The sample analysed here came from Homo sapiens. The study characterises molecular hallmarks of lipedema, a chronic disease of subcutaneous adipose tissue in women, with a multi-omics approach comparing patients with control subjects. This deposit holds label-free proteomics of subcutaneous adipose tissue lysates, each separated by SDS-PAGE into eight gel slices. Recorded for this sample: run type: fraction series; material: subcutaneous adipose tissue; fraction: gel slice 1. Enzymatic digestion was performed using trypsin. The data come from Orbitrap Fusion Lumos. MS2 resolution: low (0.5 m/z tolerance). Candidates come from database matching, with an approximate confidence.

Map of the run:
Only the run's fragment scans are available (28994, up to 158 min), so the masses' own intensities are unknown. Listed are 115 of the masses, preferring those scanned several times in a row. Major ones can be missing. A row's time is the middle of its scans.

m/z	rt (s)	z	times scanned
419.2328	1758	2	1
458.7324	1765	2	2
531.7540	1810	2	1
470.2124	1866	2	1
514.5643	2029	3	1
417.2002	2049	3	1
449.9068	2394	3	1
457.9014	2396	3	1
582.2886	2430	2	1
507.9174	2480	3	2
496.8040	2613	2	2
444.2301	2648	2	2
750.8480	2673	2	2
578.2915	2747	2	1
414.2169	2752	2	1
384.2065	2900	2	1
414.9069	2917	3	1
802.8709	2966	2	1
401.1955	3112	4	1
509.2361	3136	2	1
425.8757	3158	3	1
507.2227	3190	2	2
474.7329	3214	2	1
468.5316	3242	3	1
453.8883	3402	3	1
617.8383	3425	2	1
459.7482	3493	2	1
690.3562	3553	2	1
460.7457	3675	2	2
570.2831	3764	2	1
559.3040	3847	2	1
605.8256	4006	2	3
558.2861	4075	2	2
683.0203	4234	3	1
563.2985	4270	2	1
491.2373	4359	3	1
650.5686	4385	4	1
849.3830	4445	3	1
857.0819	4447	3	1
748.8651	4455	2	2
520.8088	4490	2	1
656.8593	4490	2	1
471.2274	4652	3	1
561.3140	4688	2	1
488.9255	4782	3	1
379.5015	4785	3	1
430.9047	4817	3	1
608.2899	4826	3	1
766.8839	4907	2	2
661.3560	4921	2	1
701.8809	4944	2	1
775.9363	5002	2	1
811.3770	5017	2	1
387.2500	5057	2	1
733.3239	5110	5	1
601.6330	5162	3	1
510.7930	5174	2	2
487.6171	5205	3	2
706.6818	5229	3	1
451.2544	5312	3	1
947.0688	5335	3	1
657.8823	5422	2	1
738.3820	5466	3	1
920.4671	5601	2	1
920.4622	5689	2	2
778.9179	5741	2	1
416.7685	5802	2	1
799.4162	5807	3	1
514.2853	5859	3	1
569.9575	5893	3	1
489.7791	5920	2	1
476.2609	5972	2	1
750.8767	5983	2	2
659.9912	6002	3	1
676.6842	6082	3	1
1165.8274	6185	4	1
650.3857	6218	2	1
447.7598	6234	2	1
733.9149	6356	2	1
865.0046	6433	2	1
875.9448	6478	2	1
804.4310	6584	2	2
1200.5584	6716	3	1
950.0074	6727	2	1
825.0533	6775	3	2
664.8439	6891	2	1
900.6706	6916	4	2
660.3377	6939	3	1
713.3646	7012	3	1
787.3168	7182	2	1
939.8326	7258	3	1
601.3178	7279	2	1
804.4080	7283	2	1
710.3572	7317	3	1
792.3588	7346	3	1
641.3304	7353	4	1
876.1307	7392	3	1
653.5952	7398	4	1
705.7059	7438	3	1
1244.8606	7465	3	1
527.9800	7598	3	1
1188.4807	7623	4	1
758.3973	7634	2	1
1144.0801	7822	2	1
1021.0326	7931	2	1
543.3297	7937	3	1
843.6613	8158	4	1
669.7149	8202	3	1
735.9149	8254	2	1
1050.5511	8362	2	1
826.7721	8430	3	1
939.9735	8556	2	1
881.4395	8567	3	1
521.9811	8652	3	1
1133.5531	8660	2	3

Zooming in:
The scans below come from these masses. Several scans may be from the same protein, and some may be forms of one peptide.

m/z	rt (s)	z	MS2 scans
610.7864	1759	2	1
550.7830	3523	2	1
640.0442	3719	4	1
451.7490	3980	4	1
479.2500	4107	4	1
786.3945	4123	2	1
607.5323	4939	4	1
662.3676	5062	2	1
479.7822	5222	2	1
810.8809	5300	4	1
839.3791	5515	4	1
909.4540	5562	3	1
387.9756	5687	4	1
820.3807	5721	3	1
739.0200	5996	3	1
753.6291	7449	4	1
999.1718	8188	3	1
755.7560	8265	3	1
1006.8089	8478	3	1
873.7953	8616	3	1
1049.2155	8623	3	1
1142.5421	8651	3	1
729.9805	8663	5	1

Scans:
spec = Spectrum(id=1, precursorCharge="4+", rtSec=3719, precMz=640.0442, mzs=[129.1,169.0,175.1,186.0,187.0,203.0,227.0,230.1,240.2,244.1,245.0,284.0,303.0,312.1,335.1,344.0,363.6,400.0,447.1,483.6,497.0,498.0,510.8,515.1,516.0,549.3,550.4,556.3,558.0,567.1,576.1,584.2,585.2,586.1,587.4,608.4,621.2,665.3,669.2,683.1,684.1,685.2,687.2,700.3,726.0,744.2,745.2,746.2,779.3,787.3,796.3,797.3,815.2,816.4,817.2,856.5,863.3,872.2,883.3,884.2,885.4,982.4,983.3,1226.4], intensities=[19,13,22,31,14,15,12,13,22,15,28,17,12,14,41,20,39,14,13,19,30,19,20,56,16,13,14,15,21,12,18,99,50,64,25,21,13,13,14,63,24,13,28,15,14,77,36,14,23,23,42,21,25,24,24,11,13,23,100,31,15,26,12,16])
Peptide: RQDDATGAGQDSEN[+0.9840]EVSLVSGHQR (85%)
From: Ankyrin-1 (ANK1, P16157)
Fragment ions:
  175.1 y1
  303.0 y2
  497.0 y4
  584.2 y5
  683.1 y6
  796.3 y7
  883.3 y8
  982.4 y9
  556.3 y10^2
  1226.4 y11
  400.0 b3
  515.1 b4
  586.1 b5
  687.2 b6
  344.0 b6^2
  744.2 b7
  815.2 b8
  567.1 y5-NH3
  665.3 y6-H2O
  129.1 a1
  669.2 b6-H2O or y12-H2O^2
  516.0 b4 13C
  585.2 y5 13C
  684.1 y6 13C
  745.2 b7 13C
  797.3 y7 13C
  884.2 y8 13C

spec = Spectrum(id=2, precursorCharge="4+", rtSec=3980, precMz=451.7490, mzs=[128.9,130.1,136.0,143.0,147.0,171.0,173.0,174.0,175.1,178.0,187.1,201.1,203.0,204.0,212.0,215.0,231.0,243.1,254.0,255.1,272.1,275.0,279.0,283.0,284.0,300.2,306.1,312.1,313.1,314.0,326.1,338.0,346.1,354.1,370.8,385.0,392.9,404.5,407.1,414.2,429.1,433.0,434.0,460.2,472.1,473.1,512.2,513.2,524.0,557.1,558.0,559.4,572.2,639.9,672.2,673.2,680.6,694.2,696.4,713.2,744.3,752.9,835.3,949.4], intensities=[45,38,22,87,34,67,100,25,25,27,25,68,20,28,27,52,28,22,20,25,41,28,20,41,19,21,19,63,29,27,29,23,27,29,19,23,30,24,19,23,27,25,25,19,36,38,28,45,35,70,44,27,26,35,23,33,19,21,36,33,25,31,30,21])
Peptide: VAELLLERDAHPNAAGK (99%)
From: Ankyrin-1 (ANK1, P16157)
Fragment ions:
  147.0 y1
  204.0 y2
  275.0 y3
  346.1 y4
  460.2 y5
  557.1 y6
  694.2 y7
  639.9 y12^2
  696.4 y13^2
  752.9 y14^2
  171.0 b2
  300.2 b3
  673.2 b12^2
  128.9 y1-H2O
  187.1 y2-NH3
  143.0 a2
  272.1 a3

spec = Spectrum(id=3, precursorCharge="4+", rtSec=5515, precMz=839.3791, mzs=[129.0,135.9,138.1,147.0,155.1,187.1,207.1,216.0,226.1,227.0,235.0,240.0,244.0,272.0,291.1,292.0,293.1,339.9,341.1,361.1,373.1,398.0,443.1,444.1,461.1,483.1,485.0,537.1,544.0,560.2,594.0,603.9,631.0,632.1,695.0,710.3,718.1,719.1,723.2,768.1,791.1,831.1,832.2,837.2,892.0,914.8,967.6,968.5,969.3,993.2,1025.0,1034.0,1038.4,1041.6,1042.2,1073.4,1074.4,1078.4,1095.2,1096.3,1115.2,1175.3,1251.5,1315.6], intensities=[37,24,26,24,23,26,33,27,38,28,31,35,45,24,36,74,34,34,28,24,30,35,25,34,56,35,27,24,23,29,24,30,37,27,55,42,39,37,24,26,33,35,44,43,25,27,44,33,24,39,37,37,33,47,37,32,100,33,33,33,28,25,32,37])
Peptide: SGNSDVYEN[+0.9840]EIPGGQYTNLHFQAHSM[+15.9949]GLGSK (45%); or SGN[+0.9840]SDVYENEIPGGQYTNLHFQAHSM[+15.9949]GLGSK (25%); or SGNSDVYENEIPGGQYTN[+0.9840]LHFQAHSM[+15.9949]GLGSK (5%)
Too few site-determining ions to place the modification firmly.
From: Pyruvate carboxylase, mitochondrial (PC, P11498), if the peptide is right
Fragment ions, assuming the first:
  147.0 y1
  291.1 y3
  695.0 y7
  832.2 y8
  1315.6 y12
  1025.0 y19^2
  1073.4 y20^2
  560.2 b6
  723.2 b7
  129.0 y1-H2O
  216.0 y2-H2O
  443.1 b5-H2O or y5-H2O
  461.1 y5 or b5
  135.9 Imm-Y

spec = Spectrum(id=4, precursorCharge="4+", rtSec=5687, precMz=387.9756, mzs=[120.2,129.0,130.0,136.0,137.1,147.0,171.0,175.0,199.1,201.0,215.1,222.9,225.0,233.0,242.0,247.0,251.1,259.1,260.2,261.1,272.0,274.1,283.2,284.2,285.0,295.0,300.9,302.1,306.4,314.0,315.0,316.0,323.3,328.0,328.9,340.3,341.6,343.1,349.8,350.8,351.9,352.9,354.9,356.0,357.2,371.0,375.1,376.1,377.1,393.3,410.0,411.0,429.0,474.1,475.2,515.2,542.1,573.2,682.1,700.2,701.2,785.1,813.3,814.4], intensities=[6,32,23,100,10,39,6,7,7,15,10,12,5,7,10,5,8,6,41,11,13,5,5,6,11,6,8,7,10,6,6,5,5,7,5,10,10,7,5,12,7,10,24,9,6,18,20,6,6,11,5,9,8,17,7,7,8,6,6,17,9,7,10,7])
Peptide: KYHISALYVVDLK (99%)
From: UDP-glucose:glycoprotein glucosyltransferase 1 (UGGT1, Q9NYU2) (or a close relative)
Fragment ions:
  147.0 y1
  260.2 y2
  375.1 y3
  474.1 y4
  573.2 y5
  429.0 b3
  215.1 b3^2
  542.1 b4
  315.0 b5^2
  700.2 b6
  350.8 b6^2
  813.3 b7
  129.0 y1-H2O
  242.0 y2-H2O
  411.0 b3-H2O
  341.6 b6-H2O^2
  272.0 b7^3 or b4^2
  136.0 Imm-Y
  376.1 y3 13C
  475.2 y4 13C
  701.2 b6 13C
  814.4 b7 13C

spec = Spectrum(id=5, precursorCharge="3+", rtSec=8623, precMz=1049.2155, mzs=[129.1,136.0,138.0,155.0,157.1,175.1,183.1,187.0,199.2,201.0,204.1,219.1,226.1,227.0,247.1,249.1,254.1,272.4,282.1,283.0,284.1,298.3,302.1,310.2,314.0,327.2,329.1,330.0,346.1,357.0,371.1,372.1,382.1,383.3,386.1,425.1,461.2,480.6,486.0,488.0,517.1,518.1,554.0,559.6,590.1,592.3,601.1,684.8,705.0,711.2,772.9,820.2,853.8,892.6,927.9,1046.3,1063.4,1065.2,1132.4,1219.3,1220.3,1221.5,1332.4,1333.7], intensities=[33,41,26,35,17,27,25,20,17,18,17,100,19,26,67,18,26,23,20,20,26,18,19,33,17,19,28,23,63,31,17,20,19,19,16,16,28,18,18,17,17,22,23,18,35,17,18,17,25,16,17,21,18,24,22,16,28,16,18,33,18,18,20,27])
Peptide: M[+15.9949]VVTAVGVNSQTGIILTLLGVNEDDEGEKK (90%)
From: Plasma membrane calcium-transporting ATPase 4 (ATP2B4, P23634)
Fragment ions:
  138.0 y2^2
  461.2 y4
  590.1 y5
  705.0 y6
  820.2 y7
  1063.4 y9
  1219.3 y11
  1332.4 y12
  247.1 b2
  346.1 b3
  518.1 b5
  129.1 y1-H2O
  386.1 y3-H2O
  1046.3 y9-NH3
  219.1 a2
  1220.3 y11 13C

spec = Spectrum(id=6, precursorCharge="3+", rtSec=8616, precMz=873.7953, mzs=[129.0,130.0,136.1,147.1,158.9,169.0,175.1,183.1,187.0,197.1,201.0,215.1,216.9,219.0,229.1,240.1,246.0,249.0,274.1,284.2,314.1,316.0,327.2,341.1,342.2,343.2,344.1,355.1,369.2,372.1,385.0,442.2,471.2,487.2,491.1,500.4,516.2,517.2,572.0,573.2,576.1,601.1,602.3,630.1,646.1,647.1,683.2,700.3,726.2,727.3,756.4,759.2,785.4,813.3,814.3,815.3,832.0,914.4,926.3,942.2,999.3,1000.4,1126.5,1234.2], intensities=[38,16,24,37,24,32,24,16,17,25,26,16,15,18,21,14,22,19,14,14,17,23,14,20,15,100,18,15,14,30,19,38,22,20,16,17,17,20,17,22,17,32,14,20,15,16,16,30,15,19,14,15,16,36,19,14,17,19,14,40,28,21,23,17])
Peptide: SRDIEVLEGM[+15.9949]SLFAELSGNLVPVK (99%)
From: Ankyrin-1 (ANK1, P16157)
Fragment ions:
  147.1 y1
  246.0 y2
  343.2 y3
  442.2 y4
  726.2 y7
  926.3 y9
  1126.5 y11
  601.1 b5
  700.3 b6
  942.2 b8
  999.3 b9
  500.4 b9^2
  129.0 y1-H2O
  229.1 y2-NH3
  341.1 b3-H2O
  683.2 b6-NH3
  914.4 a8
  813.3 y8 or b7
  1000.4 b9 13C

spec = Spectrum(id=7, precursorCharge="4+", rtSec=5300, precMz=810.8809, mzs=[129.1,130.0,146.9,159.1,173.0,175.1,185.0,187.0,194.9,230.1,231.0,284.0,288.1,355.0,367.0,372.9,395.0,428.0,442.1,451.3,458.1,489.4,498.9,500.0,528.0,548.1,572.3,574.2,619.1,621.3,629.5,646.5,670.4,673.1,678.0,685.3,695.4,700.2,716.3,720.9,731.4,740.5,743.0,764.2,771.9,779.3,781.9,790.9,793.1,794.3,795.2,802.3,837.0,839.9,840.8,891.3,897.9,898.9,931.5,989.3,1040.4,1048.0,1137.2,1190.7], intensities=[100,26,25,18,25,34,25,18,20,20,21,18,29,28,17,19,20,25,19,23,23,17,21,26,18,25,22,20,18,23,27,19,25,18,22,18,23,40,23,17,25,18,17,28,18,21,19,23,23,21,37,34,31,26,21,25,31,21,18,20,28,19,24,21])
Peptide: EAGHGTTKEEITKDAEGLDEIDHAEM[+15.9949]ELR (90%)
From: Plasma membrane calcium-transporting ATPase 4 (ATP2B4, P23634)
Fragment ions:
  175.1 y1
  288.1 y2
  764.2 y6
  451.3 y7^2
  837.0 y14^2
  395.0 b4
  1040.4 b10
  740.5 b14-H2O^2
  173.0 a2
  230.1 a3

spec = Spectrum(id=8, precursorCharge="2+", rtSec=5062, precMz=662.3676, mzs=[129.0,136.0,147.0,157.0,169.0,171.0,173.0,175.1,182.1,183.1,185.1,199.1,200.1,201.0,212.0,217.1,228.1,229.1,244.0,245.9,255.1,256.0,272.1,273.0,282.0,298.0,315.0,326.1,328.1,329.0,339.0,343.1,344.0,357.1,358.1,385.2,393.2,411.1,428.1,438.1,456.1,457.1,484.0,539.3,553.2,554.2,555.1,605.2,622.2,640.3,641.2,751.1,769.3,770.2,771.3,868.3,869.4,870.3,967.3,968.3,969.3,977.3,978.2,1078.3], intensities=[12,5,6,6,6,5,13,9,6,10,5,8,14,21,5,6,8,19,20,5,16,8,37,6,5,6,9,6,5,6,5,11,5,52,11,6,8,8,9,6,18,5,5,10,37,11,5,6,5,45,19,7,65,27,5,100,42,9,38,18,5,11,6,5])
Peptide: LDQVVESPAIPR (99%)
From: Ankyrin-1 (ANK1, P16157)
Fragment ions:
  175.1 y1
  272.1 y2
  385.2 y3
  553.2 y5
  640.3 y6
  769.3 y7
  868.3 y8
  967.3 y9
  229.1 b2
  357.1 b3
  771.3 b7
  157.0 y1-H2O
  255.1 y2-NH3
  622.2 y6-H2O
  539.3 y10-H2O^2
  212.0 b2-NH3
  339.0 b3-H2O
  201.0 a2
  329.0 a3
  428.1 a4
  456.1 b4 or y4
  358.1 b3 13C
  554.2 y5 13C
  641.2 y6 13C
  770.2 y7 13C
  869.4 y8 13C
  968.3 y9 13C

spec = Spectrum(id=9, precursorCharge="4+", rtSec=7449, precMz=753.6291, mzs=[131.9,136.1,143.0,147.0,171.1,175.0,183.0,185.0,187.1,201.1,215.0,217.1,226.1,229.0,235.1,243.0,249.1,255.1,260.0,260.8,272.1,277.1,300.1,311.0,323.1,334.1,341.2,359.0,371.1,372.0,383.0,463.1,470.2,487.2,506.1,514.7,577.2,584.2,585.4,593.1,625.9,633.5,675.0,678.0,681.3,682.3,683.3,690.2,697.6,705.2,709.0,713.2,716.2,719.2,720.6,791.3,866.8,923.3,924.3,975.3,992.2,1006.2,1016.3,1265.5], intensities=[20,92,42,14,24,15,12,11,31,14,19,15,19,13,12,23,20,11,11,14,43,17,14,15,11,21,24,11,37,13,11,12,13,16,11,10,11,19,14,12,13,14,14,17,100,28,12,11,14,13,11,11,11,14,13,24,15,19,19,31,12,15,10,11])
Peptide: AVYLGELPHDQDVVEYIM[+15.9949]NQPNVVPR (90%)
From: UDP-glucose:glycoprotein glucosyltransferase 1 (UGGT1, Q9NYU2)
Fragment ions:
  175.0 y1
  272.1 y2
  371.1 y3
  470.2 y4
  584.2 y5
  681.3 y6
  341.2 y6^2
  923.3 y8
  1016.3 y17^2
  171.1 b2
  334.1 b3
  719.2 b13^2
  143.0 a2
  136.1 Imm-Y
  372.0 y3 13C
  682.3 y6 13C

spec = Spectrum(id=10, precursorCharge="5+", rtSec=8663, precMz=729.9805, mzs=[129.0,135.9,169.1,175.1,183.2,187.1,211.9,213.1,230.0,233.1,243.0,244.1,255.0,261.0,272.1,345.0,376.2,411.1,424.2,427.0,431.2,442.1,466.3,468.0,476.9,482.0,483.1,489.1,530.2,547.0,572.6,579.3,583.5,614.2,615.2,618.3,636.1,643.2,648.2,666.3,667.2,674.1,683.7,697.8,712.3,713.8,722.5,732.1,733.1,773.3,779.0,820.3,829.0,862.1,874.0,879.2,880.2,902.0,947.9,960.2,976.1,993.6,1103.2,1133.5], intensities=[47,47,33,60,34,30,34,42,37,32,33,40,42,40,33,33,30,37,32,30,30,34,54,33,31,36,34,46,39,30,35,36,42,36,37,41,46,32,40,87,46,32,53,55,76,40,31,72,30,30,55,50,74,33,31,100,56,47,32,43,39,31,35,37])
Peptide: KAPLHSPPSQHYTIVFNTFVLM[+15.9949]QLFNEINSR picked at isotope +1 (95%)
From: Plasma membrane calcium-transporting ATPase 4 (ATP2B4, P23634)
Fragment ions:
  175.1 y1
  376.2 y3
  489.1 y4
  618.3 y5
  732.1 y6
  879.2 y7
  547.0 b5
  829.0 b15^2
  1133.5 b20^2
  431.2 y7-H2O^2
  135.9 Imm-Y
  733.1 y6 13C
  880.2 y7 13C

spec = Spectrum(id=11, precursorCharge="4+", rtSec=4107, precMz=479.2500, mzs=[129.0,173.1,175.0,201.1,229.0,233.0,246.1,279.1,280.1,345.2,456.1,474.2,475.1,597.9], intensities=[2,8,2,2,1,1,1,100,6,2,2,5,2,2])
Peptide: VDKTLEQHENFVEVAR (90%)
From: Ankyrin-1 (ANK1, P16157)
Fragment ions:
  175.0 y1
  345.2 y3
  173.1 y3^2
  474.2 y4
  279.1 b5^2
  597.9 b10^2
  475.1 y4 13C

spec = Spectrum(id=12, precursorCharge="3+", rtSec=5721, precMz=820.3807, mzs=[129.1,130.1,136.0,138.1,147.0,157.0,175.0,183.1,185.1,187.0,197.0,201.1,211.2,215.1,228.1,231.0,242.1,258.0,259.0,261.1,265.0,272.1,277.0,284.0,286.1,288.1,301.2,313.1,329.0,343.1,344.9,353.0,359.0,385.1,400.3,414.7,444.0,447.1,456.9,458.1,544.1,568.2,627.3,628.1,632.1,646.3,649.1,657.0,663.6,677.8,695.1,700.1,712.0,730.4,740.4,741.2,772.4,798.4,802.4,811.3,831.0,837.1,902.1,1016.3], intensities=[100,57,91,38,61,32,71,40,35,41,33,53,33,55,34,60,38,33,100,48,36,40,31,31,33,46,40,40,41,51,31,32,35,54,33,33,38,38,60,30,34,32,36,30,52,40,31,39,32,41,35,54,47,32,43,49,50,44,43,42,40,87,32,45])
Against scan 7, this peptide measures about 781.37 Da lighter. Recurring here: that scan's y1, y2 and y14^2. Moved by the same mass: scan 7's b10 to 259.0 (b2 here).
Peptide: EEITKDAEGLDEIDHAEM[+15.9949]ELR (90%)
From: Plasma membrane calcium-transporting ATPase 4 (ATP2B4, P23634)
Fragment ions:
  175.0 y1
  288.1 y2
  1016.3 y8
  772.4 y13^2
  837.1 y14^2
  259.0 b2
  544.1 b10^2
  231.0 a2

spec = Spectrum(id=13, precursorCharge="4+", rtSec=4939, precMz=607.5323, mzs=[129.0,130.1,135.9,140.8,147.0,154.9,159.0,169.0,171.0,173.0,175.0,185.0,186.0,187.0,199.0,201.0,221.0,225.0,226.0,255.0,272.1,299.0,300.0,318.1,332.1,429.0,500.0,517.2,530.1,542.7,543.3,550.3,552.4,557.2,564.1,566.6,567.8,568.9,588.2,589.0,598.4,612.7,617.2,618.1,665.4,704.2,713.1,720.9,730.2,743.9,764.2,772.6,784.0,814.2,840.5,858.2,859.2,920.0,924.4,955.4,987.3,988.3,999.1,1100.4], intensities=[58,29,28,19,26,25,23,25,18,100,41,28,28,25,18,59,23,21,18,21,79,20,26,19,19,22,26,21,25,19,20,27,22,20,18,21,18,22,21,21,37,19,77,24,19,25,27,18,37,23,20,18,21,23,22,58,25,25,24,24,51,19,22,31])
Peptide: AEDSDATGHEWKLEGALSEEPR (99%)
From: Ankyrin-1 (ANK1, P16157)
Fragment ions:
  175.0 y1
  272.1 y2
  530.1 y4
  617.2 y5
  730.2 y6
  858.2 y8
  987.3 y9
  1100.4 y10
  772.6 y13^2
  920.0 y16^2
  955.4 y17^2
  201.0 b2
  589.0 b6
  720.9 b13^2
  814.2 b15^2
  255.0 y2-NH3
  500.0 b5-H2O
  173.0 a2
  159.0 Imm-W
  618.1 y5 13C
  859.2 y8 13C
  988.3 y9 13C

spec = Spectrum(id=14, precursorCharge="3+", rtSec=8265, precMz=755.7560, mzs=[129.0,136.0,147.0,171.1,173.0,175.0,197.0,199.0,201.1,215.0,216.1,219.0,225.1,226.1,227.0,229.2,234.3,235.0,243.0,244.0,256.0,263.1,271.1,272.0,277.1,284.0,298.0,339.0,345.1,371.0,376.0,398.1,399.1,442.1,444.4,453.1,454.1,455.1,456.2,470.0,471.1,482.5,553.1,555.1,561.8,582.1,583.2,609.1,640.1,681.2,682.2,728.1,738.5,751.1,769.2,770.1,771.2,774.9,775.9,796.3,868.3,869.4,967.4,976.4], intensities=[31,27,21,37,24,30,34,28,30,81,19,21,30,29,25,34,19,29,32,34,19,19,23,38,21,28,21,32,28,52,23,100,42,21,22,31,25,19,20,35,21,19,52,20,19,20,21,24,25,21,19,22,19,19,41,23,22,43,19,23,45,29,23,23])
Compared with scan 8, the neutral mass is about 941.53 Da heavier. The peaks in common include scan 8's y1, y2, y5, y6, y7, y8 and y9.
Peptide: ELLDFVPKLDQVVESPAIPR (99%)
From: Ankyrin-1 (ANK1, P16157)
Fragment ions:
  175.0 y1
  272.0 y2
  456.2 y4
  553.1 y5
  277.1 y5^2
  640.1 y6
  769.2 y7
  868.3 y8
  967.4 y9
  774.9 y14^2
  243.0 b2
  796.3 b7-H2O
  215.0 a2
  770.1 y7 13C
  869.4 y8 13C

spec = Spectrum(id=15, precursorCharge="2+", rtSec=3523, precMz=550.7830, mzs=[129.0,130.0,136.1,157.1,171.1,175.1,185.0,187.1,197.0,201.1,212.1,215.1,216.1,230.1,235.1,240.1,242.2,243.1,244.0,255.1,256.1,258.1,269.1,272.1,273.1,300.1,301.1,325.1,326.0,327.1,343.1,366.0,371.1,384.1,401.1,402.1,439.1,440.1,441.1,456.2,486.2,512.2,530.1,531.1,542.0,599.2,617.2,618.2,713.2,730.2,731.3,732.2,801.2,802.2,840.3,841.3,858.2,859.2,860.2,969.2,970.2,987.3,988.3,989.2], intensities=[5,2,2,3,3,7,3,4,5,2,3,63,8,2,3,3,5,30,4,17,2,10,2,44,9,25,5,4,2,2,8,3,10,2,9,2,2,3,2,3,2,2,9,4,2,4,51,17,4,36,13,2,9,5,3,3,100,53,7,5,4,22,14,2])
Compared with scan 13, the neutral mass is about 1326.55 Da lighter. The peaks in common include that scan's y1, y4, y5, y6, y8 and y9.
Peptide: LEGALSEEPR (99%)
From: Ankyrin-1 (ANK1, P16157)
Fragment ions:
  175.1 y1
  401.1 y3
  530.1 y4
  617.2 y5
  730.2 y6
  801.2 y7
  858.2 y8
  987.3 y9
  243.1 b2
  300.1 b3
  371.1 b4
  157.1 y1-H2O
  255.1 y2-NH3
  384.1 y3-NH3
  512.2 y4-H2O
  599.2 y5-H2O
  713.2 y6-NH3
  840.3 y8-H2O
  841.3 y8-NH3
  215.1 a2
  343.1 a4
  456.2 a5
  272.1 y2 or a3
  402.1 y3 13C
  531.1 y4 13C
  618.2 y5 13C
  731.3 y6 13C
  802.2 y7 13C
  859.2 y8 13C
  988.3 y9 13C

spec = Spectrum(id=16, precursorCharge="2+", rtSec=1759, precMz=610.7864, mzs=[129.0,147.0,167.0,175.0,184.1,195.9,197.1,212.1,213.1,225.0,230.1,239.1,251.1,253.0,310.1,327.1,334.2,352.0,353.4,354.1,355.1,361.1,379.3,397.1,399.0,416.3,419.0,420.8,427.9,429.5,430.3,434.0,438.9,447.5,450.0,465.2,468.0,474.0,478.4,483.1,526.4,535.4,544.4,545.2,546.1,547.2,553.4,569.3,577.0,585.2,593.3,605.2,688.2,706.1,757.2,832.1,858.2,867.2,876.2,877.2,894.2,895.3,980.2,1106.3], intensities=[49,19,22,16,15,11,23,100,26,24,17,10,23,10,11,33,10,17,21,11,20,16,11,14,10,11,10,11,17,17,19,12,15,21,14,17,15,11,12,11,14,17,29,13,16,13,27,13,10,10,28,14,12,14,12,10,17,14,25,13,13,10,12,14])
Peptide: HSKDHTSTPNP (99%)
From: Ankyrin-1 (ANK1, P16157)
Fragment ions:
  230.1 y2
  327.1 y3
  225.0 b2
  605.2 b5
  212.1 y2-H2O
  310.1 y3-NH3
  197.1 a2

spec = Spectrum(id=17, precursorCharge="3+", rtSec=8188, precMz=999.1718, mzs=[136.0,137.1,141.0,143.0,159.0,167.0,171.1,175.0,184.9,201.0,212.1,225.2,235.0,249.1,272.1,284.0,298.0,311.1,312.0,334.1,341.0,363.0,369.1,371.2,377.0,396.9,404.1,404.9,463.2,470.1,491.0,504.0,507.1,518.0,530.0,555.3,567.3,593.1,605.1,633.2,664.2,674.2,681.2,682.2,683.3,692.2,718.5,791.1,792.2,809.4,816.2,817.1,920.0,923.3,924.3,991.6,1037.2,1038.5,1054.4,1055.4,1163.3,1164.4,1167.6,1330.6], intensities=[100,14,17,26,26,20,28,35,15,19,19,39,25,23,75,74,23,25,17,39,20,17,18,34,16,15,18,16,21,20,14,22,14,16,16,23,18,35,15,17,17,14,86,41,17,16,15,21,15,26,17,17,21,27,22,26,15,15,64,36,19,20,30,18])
Against scan 9, the neutral mass is about 15.99 Da lighter. Recurring here: scan 9's b2, b3, y1, y2, y3, y4, y6 and y8.
Peptide: AVYLGELPHDQDVVEYIMNQPNVVPR (99%)
From: UDP-glucose:glycoprotein glucosyltransferase 1 (UGGT1, Q9NYU2)
Fragment ions:
  175.0 y1
  272.1 y2
  371.2 y3
  470.1 y4
  681.2 y6
  809.4 y7
  923.3 y8
  1054.4 y9
  1167.6 y10
  1330.6 y11
  171.1 b2
  334.1 b3
  633.2 b6
  1037.2 b18^2
  143.0 a2
  136.0 Imm-Y
  682.2 y6 13C
  1055.4 y9 13C

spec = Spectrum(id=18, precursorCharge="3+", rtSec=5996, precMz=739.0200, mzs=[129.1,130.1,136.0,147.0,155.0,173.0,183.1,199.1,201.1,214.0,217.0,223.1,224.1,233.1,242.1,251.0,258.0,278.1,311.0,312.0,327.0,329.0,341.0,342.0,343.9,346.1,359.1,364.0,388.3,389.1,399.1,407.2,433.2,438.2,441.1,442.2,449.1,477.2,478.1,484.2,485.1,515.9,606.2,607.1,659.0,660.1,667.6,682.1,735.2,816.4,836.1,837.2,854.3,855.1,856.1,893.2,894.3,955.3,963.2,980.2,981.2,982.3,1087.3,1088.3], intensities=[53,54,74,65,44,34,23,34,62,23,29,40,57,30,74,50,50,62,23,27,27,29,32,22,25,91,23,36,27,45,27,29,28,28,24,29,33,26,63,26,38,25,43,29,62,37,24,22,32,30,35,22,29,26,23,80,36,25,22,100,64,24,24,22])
Peptide: YSILSESTPGSLSGTEQAEMK (99%)
From: Ankyrin-1 (ANK1, P16157)
Fragment ions:
  147.0 y1
  278.1 y2
  478.1 y4
  606.2 y5
  735.2 y6
  893.2 y8
  980.2 y9
  667.6 y13^2
  251.0 b2
  364.0 b3
  477.2 b4
  441.1 b8^2
  136.0 Imm-Y
  894.3 y8 13C
  981.2 y9 13C

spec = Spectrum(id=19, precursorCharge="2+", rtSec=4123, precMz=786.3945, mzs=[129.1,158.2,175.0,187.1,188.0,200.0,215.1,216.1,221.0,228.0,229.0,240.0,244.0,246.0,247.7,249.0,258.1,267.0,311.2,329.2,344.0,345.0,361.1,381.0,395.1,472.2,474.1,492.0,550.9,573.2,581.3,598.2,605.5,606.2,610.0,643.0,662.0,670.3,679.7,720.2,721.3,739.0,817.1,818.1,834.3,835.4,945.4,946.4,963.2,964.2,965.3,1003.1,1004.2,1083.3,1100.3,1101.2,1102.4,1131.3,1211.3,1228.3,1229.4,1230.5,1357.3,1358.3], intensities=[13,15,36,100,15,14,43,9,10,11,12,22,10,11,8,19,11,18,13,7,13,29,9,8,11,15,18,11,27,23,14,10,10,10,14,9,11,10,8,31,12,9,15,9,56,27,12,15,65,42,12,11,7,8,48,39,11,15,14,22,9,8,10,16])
Against scan 11, this peptide measures about 342.20 Da lighter. The peaks in common include scan 11's y1, y3 and y4.
Peptide: TLEQHENFVEVAR (99%)
From: Ankyrin-1 (ANK1, P16157)
Fragment ions:
  175.0 y1
  246.0 y2
  345.0 y3
  474.1 y4
  573.2 y5
  720.2 y6
  834.3 y7
  963.2 y8
  1100.3 y9
  550.9 y9^2
  1228.3 y10
  1357.3 y11
  679.7 y11^2
  215.1 b2
  344.0 b3
  472.2 b4
  228.0 y2-H2O
  945.4 y8-H2O
  1083.3 y9-NH3
  187.1 a2
  721.3 y6 13C
  835.4 y7 13C
  964.2 y8 13C
  1101.2 y9 13C
  1229.4 y10 13C

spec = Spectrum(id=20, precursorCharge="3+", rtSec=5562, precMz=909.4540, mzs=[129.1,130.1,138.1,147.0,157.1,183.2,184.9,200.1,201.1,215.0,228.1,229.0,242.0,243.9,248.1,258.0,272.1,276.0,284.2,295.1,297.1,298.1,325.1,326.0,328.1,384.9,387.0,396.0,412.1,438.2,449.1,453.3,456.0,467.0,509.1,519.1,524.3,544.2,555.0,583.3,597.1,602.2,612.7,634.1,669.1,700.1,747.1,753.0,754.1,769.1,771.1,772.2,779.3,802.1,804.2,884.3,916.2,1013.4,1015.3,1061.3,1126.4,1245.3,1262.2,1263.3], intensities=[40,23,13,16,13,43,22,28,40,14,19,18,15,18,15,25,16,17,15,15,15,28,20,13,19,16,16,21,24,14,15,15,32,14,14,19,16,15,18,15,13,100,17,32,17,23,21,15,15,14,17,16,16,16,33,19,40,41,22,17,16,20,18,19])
Peptide: AKTQDGVALEIQPLNSQEGIDNEEK (99%)
From: Plasma membrane calcium-transporting ATPase 4 (ATP2B4, P23634)
Fragment ions:
  147.0 y1
  276.0 y2
  519.1 y4
  634.1 y5
  747.1 y6
  804.2 y7
  1061.3 y9
  200.1 b2
  215.0 b4^2
  544.2 b5
  700.1 b7
  771.1 b8
  884.3 b9
  1013.4 b10
  1126.4 b11
  129.1 y1-H2O
  258.0 y2-H2O
  387.0 y3-H2O
  916.2 y8-NH3
  1245.3 y11-NH3
  412.1 b4-NH3

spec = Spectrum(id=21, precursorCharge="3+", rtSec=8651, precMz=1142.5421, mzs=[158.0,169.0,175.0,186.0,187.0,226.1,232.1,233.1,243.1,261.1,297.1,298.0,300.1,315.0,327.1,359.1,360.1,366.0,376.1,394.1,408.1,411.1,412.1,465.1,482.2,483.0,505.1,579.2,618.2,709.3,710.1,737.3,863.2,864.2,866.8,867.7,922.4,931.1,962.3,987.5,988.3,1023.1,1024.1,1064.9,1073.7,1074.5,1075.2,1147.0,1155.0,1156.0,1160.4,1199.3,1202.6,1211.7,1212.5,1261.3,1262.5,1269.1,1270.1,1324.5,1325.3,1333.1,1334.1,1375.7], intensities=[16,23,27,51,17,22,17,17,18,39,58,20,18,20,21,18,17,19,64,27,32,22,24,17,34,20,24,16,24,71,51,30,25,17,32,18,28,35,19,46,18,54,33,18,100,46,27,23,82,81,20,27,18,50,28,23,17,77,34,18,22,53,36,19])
Peptide: EGQNANM[+15.9949]ENLYTALQSIDRGEIVNMLEGSGR (99%)
From: Ankyrin-1 (ANK1, P16157)
Fragment ions:
  175.0 y1
  232.1 y2
  376.1 y4
  505.1 y5
  618.2 y6
  863.2 y8
  962.3 y9
  709.3 y13^2
  866.8 y16^2
  931.1 y17^2
  987.5 y18^2
  1023.1 y19^2
  1073.7 y20^2
  1155.0 y21^2
  1211.7 y22^2
  1269.1 y23^2
  1333.1 y24^2
  315.0 b3
  359.1 y4-NH3
  1202.6 y22-H2O^2
  169.0 b2-H2O
  297.1 b3-H2O
  411.1 b4-H2O
  412.1 b4-NH3
  158.0 y1-NH3 or b3^2
  482.2 b5-H2O or y9^2
  864.2 y8 13C

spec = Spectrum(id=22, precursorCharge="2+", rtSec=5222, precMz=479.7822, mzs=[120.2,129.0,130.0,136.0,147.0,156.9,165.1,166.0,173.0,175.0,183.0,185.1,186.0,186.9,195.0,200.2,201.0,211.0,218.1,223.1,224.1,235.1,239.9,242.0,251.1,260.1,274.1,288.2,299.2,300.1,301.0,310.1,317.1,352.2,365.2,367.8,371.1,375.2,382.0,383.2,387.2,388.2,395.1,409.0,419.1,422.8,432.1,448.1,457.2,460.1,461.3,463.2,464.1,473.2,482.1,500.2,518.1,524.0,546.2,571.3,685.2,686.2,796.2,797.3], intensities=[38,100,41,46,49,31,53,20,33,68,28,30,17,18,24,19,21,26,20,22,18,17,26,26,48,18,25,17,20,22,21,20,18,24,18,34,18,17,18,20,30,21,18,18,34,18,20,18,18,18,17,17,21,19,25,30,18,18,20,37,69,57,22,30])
Peptide: SGELLALQK (60%); or KAVAEELAK (10%)
Another sequence also explains some of the peaks.
From: Centriolin (CNTRL, Q7Z7A1), if the peptide is right
Fragment ions, assuming the first:
  147.0 y1
  388.2 y3
  274.1 b3
  387.2 b4
  500.2 b5
  571.3 b6
  129.0 y1-H2O
  482.1 b5-H2O

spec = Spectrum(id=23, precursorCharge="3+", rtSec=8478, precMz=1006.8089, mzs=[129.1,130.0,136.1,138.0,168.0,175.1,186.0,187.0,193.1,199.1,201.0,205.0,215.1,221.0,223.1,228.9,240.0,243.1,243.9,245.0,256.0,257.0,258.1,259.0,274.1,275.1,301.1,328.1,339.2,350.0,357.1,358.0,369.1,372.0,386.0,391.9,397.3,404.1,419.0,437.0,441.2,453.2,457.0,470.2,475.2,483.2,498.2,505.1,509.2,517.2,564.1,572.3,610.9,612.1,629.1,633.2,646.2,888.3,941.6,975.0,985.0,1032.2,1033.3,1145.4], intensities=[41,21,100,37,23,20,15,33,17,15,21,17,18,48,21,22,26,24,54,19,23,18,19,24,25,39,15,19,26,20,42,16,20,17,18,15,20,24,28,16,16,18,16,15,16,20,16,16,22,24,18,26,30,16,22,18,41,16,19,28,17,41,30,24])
Peptide: YGESYLDQILNGM[+15.9949]DEELGSLEELEKK (90%)
From: Ankyrin-1 (ANK1, P16157)
Fragment ions:
  275.1 y2
  138.0 y2^2
  404.1 y3
  517.2 y4
  646.2 y5
  888.3 y7
  1145.4 y10
  221.0 b2
  350.0 b3
  437.0 b4
  357.1 b6^2
  129.1 y1-H2O
  258.1 y2-NH3
  386.0 y3-H2O
  419.0 b4-H2O
  985.0 b17-H2O^2
  1032.2 y9 or y18^2
  136.1 Imm-Y

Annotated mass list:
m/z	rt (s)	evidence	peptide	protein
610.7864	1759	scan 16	HSKDHTSTPNP	ANK1
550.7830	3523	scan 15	LEGALSEEPR	ANK1
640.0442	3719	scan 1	RQDDATGAGQDSEN[+0.9840]EVSLVSGHQR	ANK1
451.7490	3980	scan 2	VAELLLERDAHPNAAGK	ANK1
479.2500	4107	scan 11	VDKTLEQHENFVEVAR	ANK1
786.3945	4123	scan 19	TLEQHENFVEVAR	ANK1
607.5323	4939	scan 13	AEDSDATGHEWKLEGALSEEPR	ANK1
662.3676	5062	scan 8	LDQVVESPAIPR	ANK1
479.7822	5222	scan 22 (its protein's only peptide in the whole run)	SGELLALQK (uncertain)	CNTRL, if the peptide is right (rests on one peptide)
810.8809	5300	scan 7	EAGHGTTKEEITKDAEGLDEIDHAEM[+15.9949]ELR	ATP2B4
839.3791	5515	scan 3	SGNSDVYEN[+0.9840]EIPGGQYTNLHFQAHSM[+15.9949]GLGSK (only a guess)	PC, if the peptide is right
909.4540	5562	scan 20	AKTQDGVALEIQPLNSQEGIDNEEK	ATP2B4
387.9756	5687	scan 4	KYHISALYVVDLK	UGGT1 (or a close relative)
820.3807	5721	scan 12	EEITKDAEGLDEIDHAEM[+15.9949]ELR	ATP2B4
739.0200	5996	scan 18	YSILSESTPGSLSGTEQAEMK	ANK1
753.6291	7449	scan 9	AVYLGELPHDQDVVEYIM[+15.9949]NQPNVVPR	UGGT1
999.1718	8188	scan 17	AVYLGELPHDQDVVEYIMNQPNVVPR	UGGT1
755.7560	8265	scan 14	ELLDFVPKLDQVVESPAIPR	ANK1
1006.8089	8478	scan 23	YGESYLDQILNGM[+15.9949]DEELGSLEELEKK	ANK1
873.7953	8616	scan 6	SRDIEVLEGM[+15.9949]SLFAELSGNLVPVK	ANK1
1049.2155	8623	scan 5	M[+15.9949]VVTAVGVNSQTGIILTLLGVNEDDEGEKK	ATP2B4
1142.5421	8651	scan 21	EGQNANM[+15.9949]ENLYTALQSIDRGEIVNMLEGSGR	ANK1
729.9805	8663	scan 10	KAPLHSPPSQHYTIVFNTFVLM[+15.9949]QLFNEINSR picked at isotope +1	ATP2B4

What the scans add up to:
- Scans 1, 2, 6, 8, 11, 13, 14, 15, 16, 18, 19, 21 and 23: 13 peptides of Ankyrin-1 (ANK1, P16157). These scans cover residues 551-567, 842-861, 1024-1049, 1266-1305, 1386-1406, 1458-1488, 1590-1611, 1655-1678 and 1871-1881 of its 1881 residues.
- Scans 4, 9 and 17: 2 peptides of UDP-glucose:glycoprotein glucosyltransferase 1 (UGGT1, Q9NYU2). These scans cover residues 669-694 and 1411-1423 of its 1555 residues. 1 of the peptides could also come from a close relative.
- Scans 5, 7, 10, 12 and 20: 5 peptides of Plasma membrane calcium-transporting ATPase 4 (ATP2B4, P23634). These scans cover residues 269-298, 313-337, 949-979 and 1059-1087 of its 1241 residues.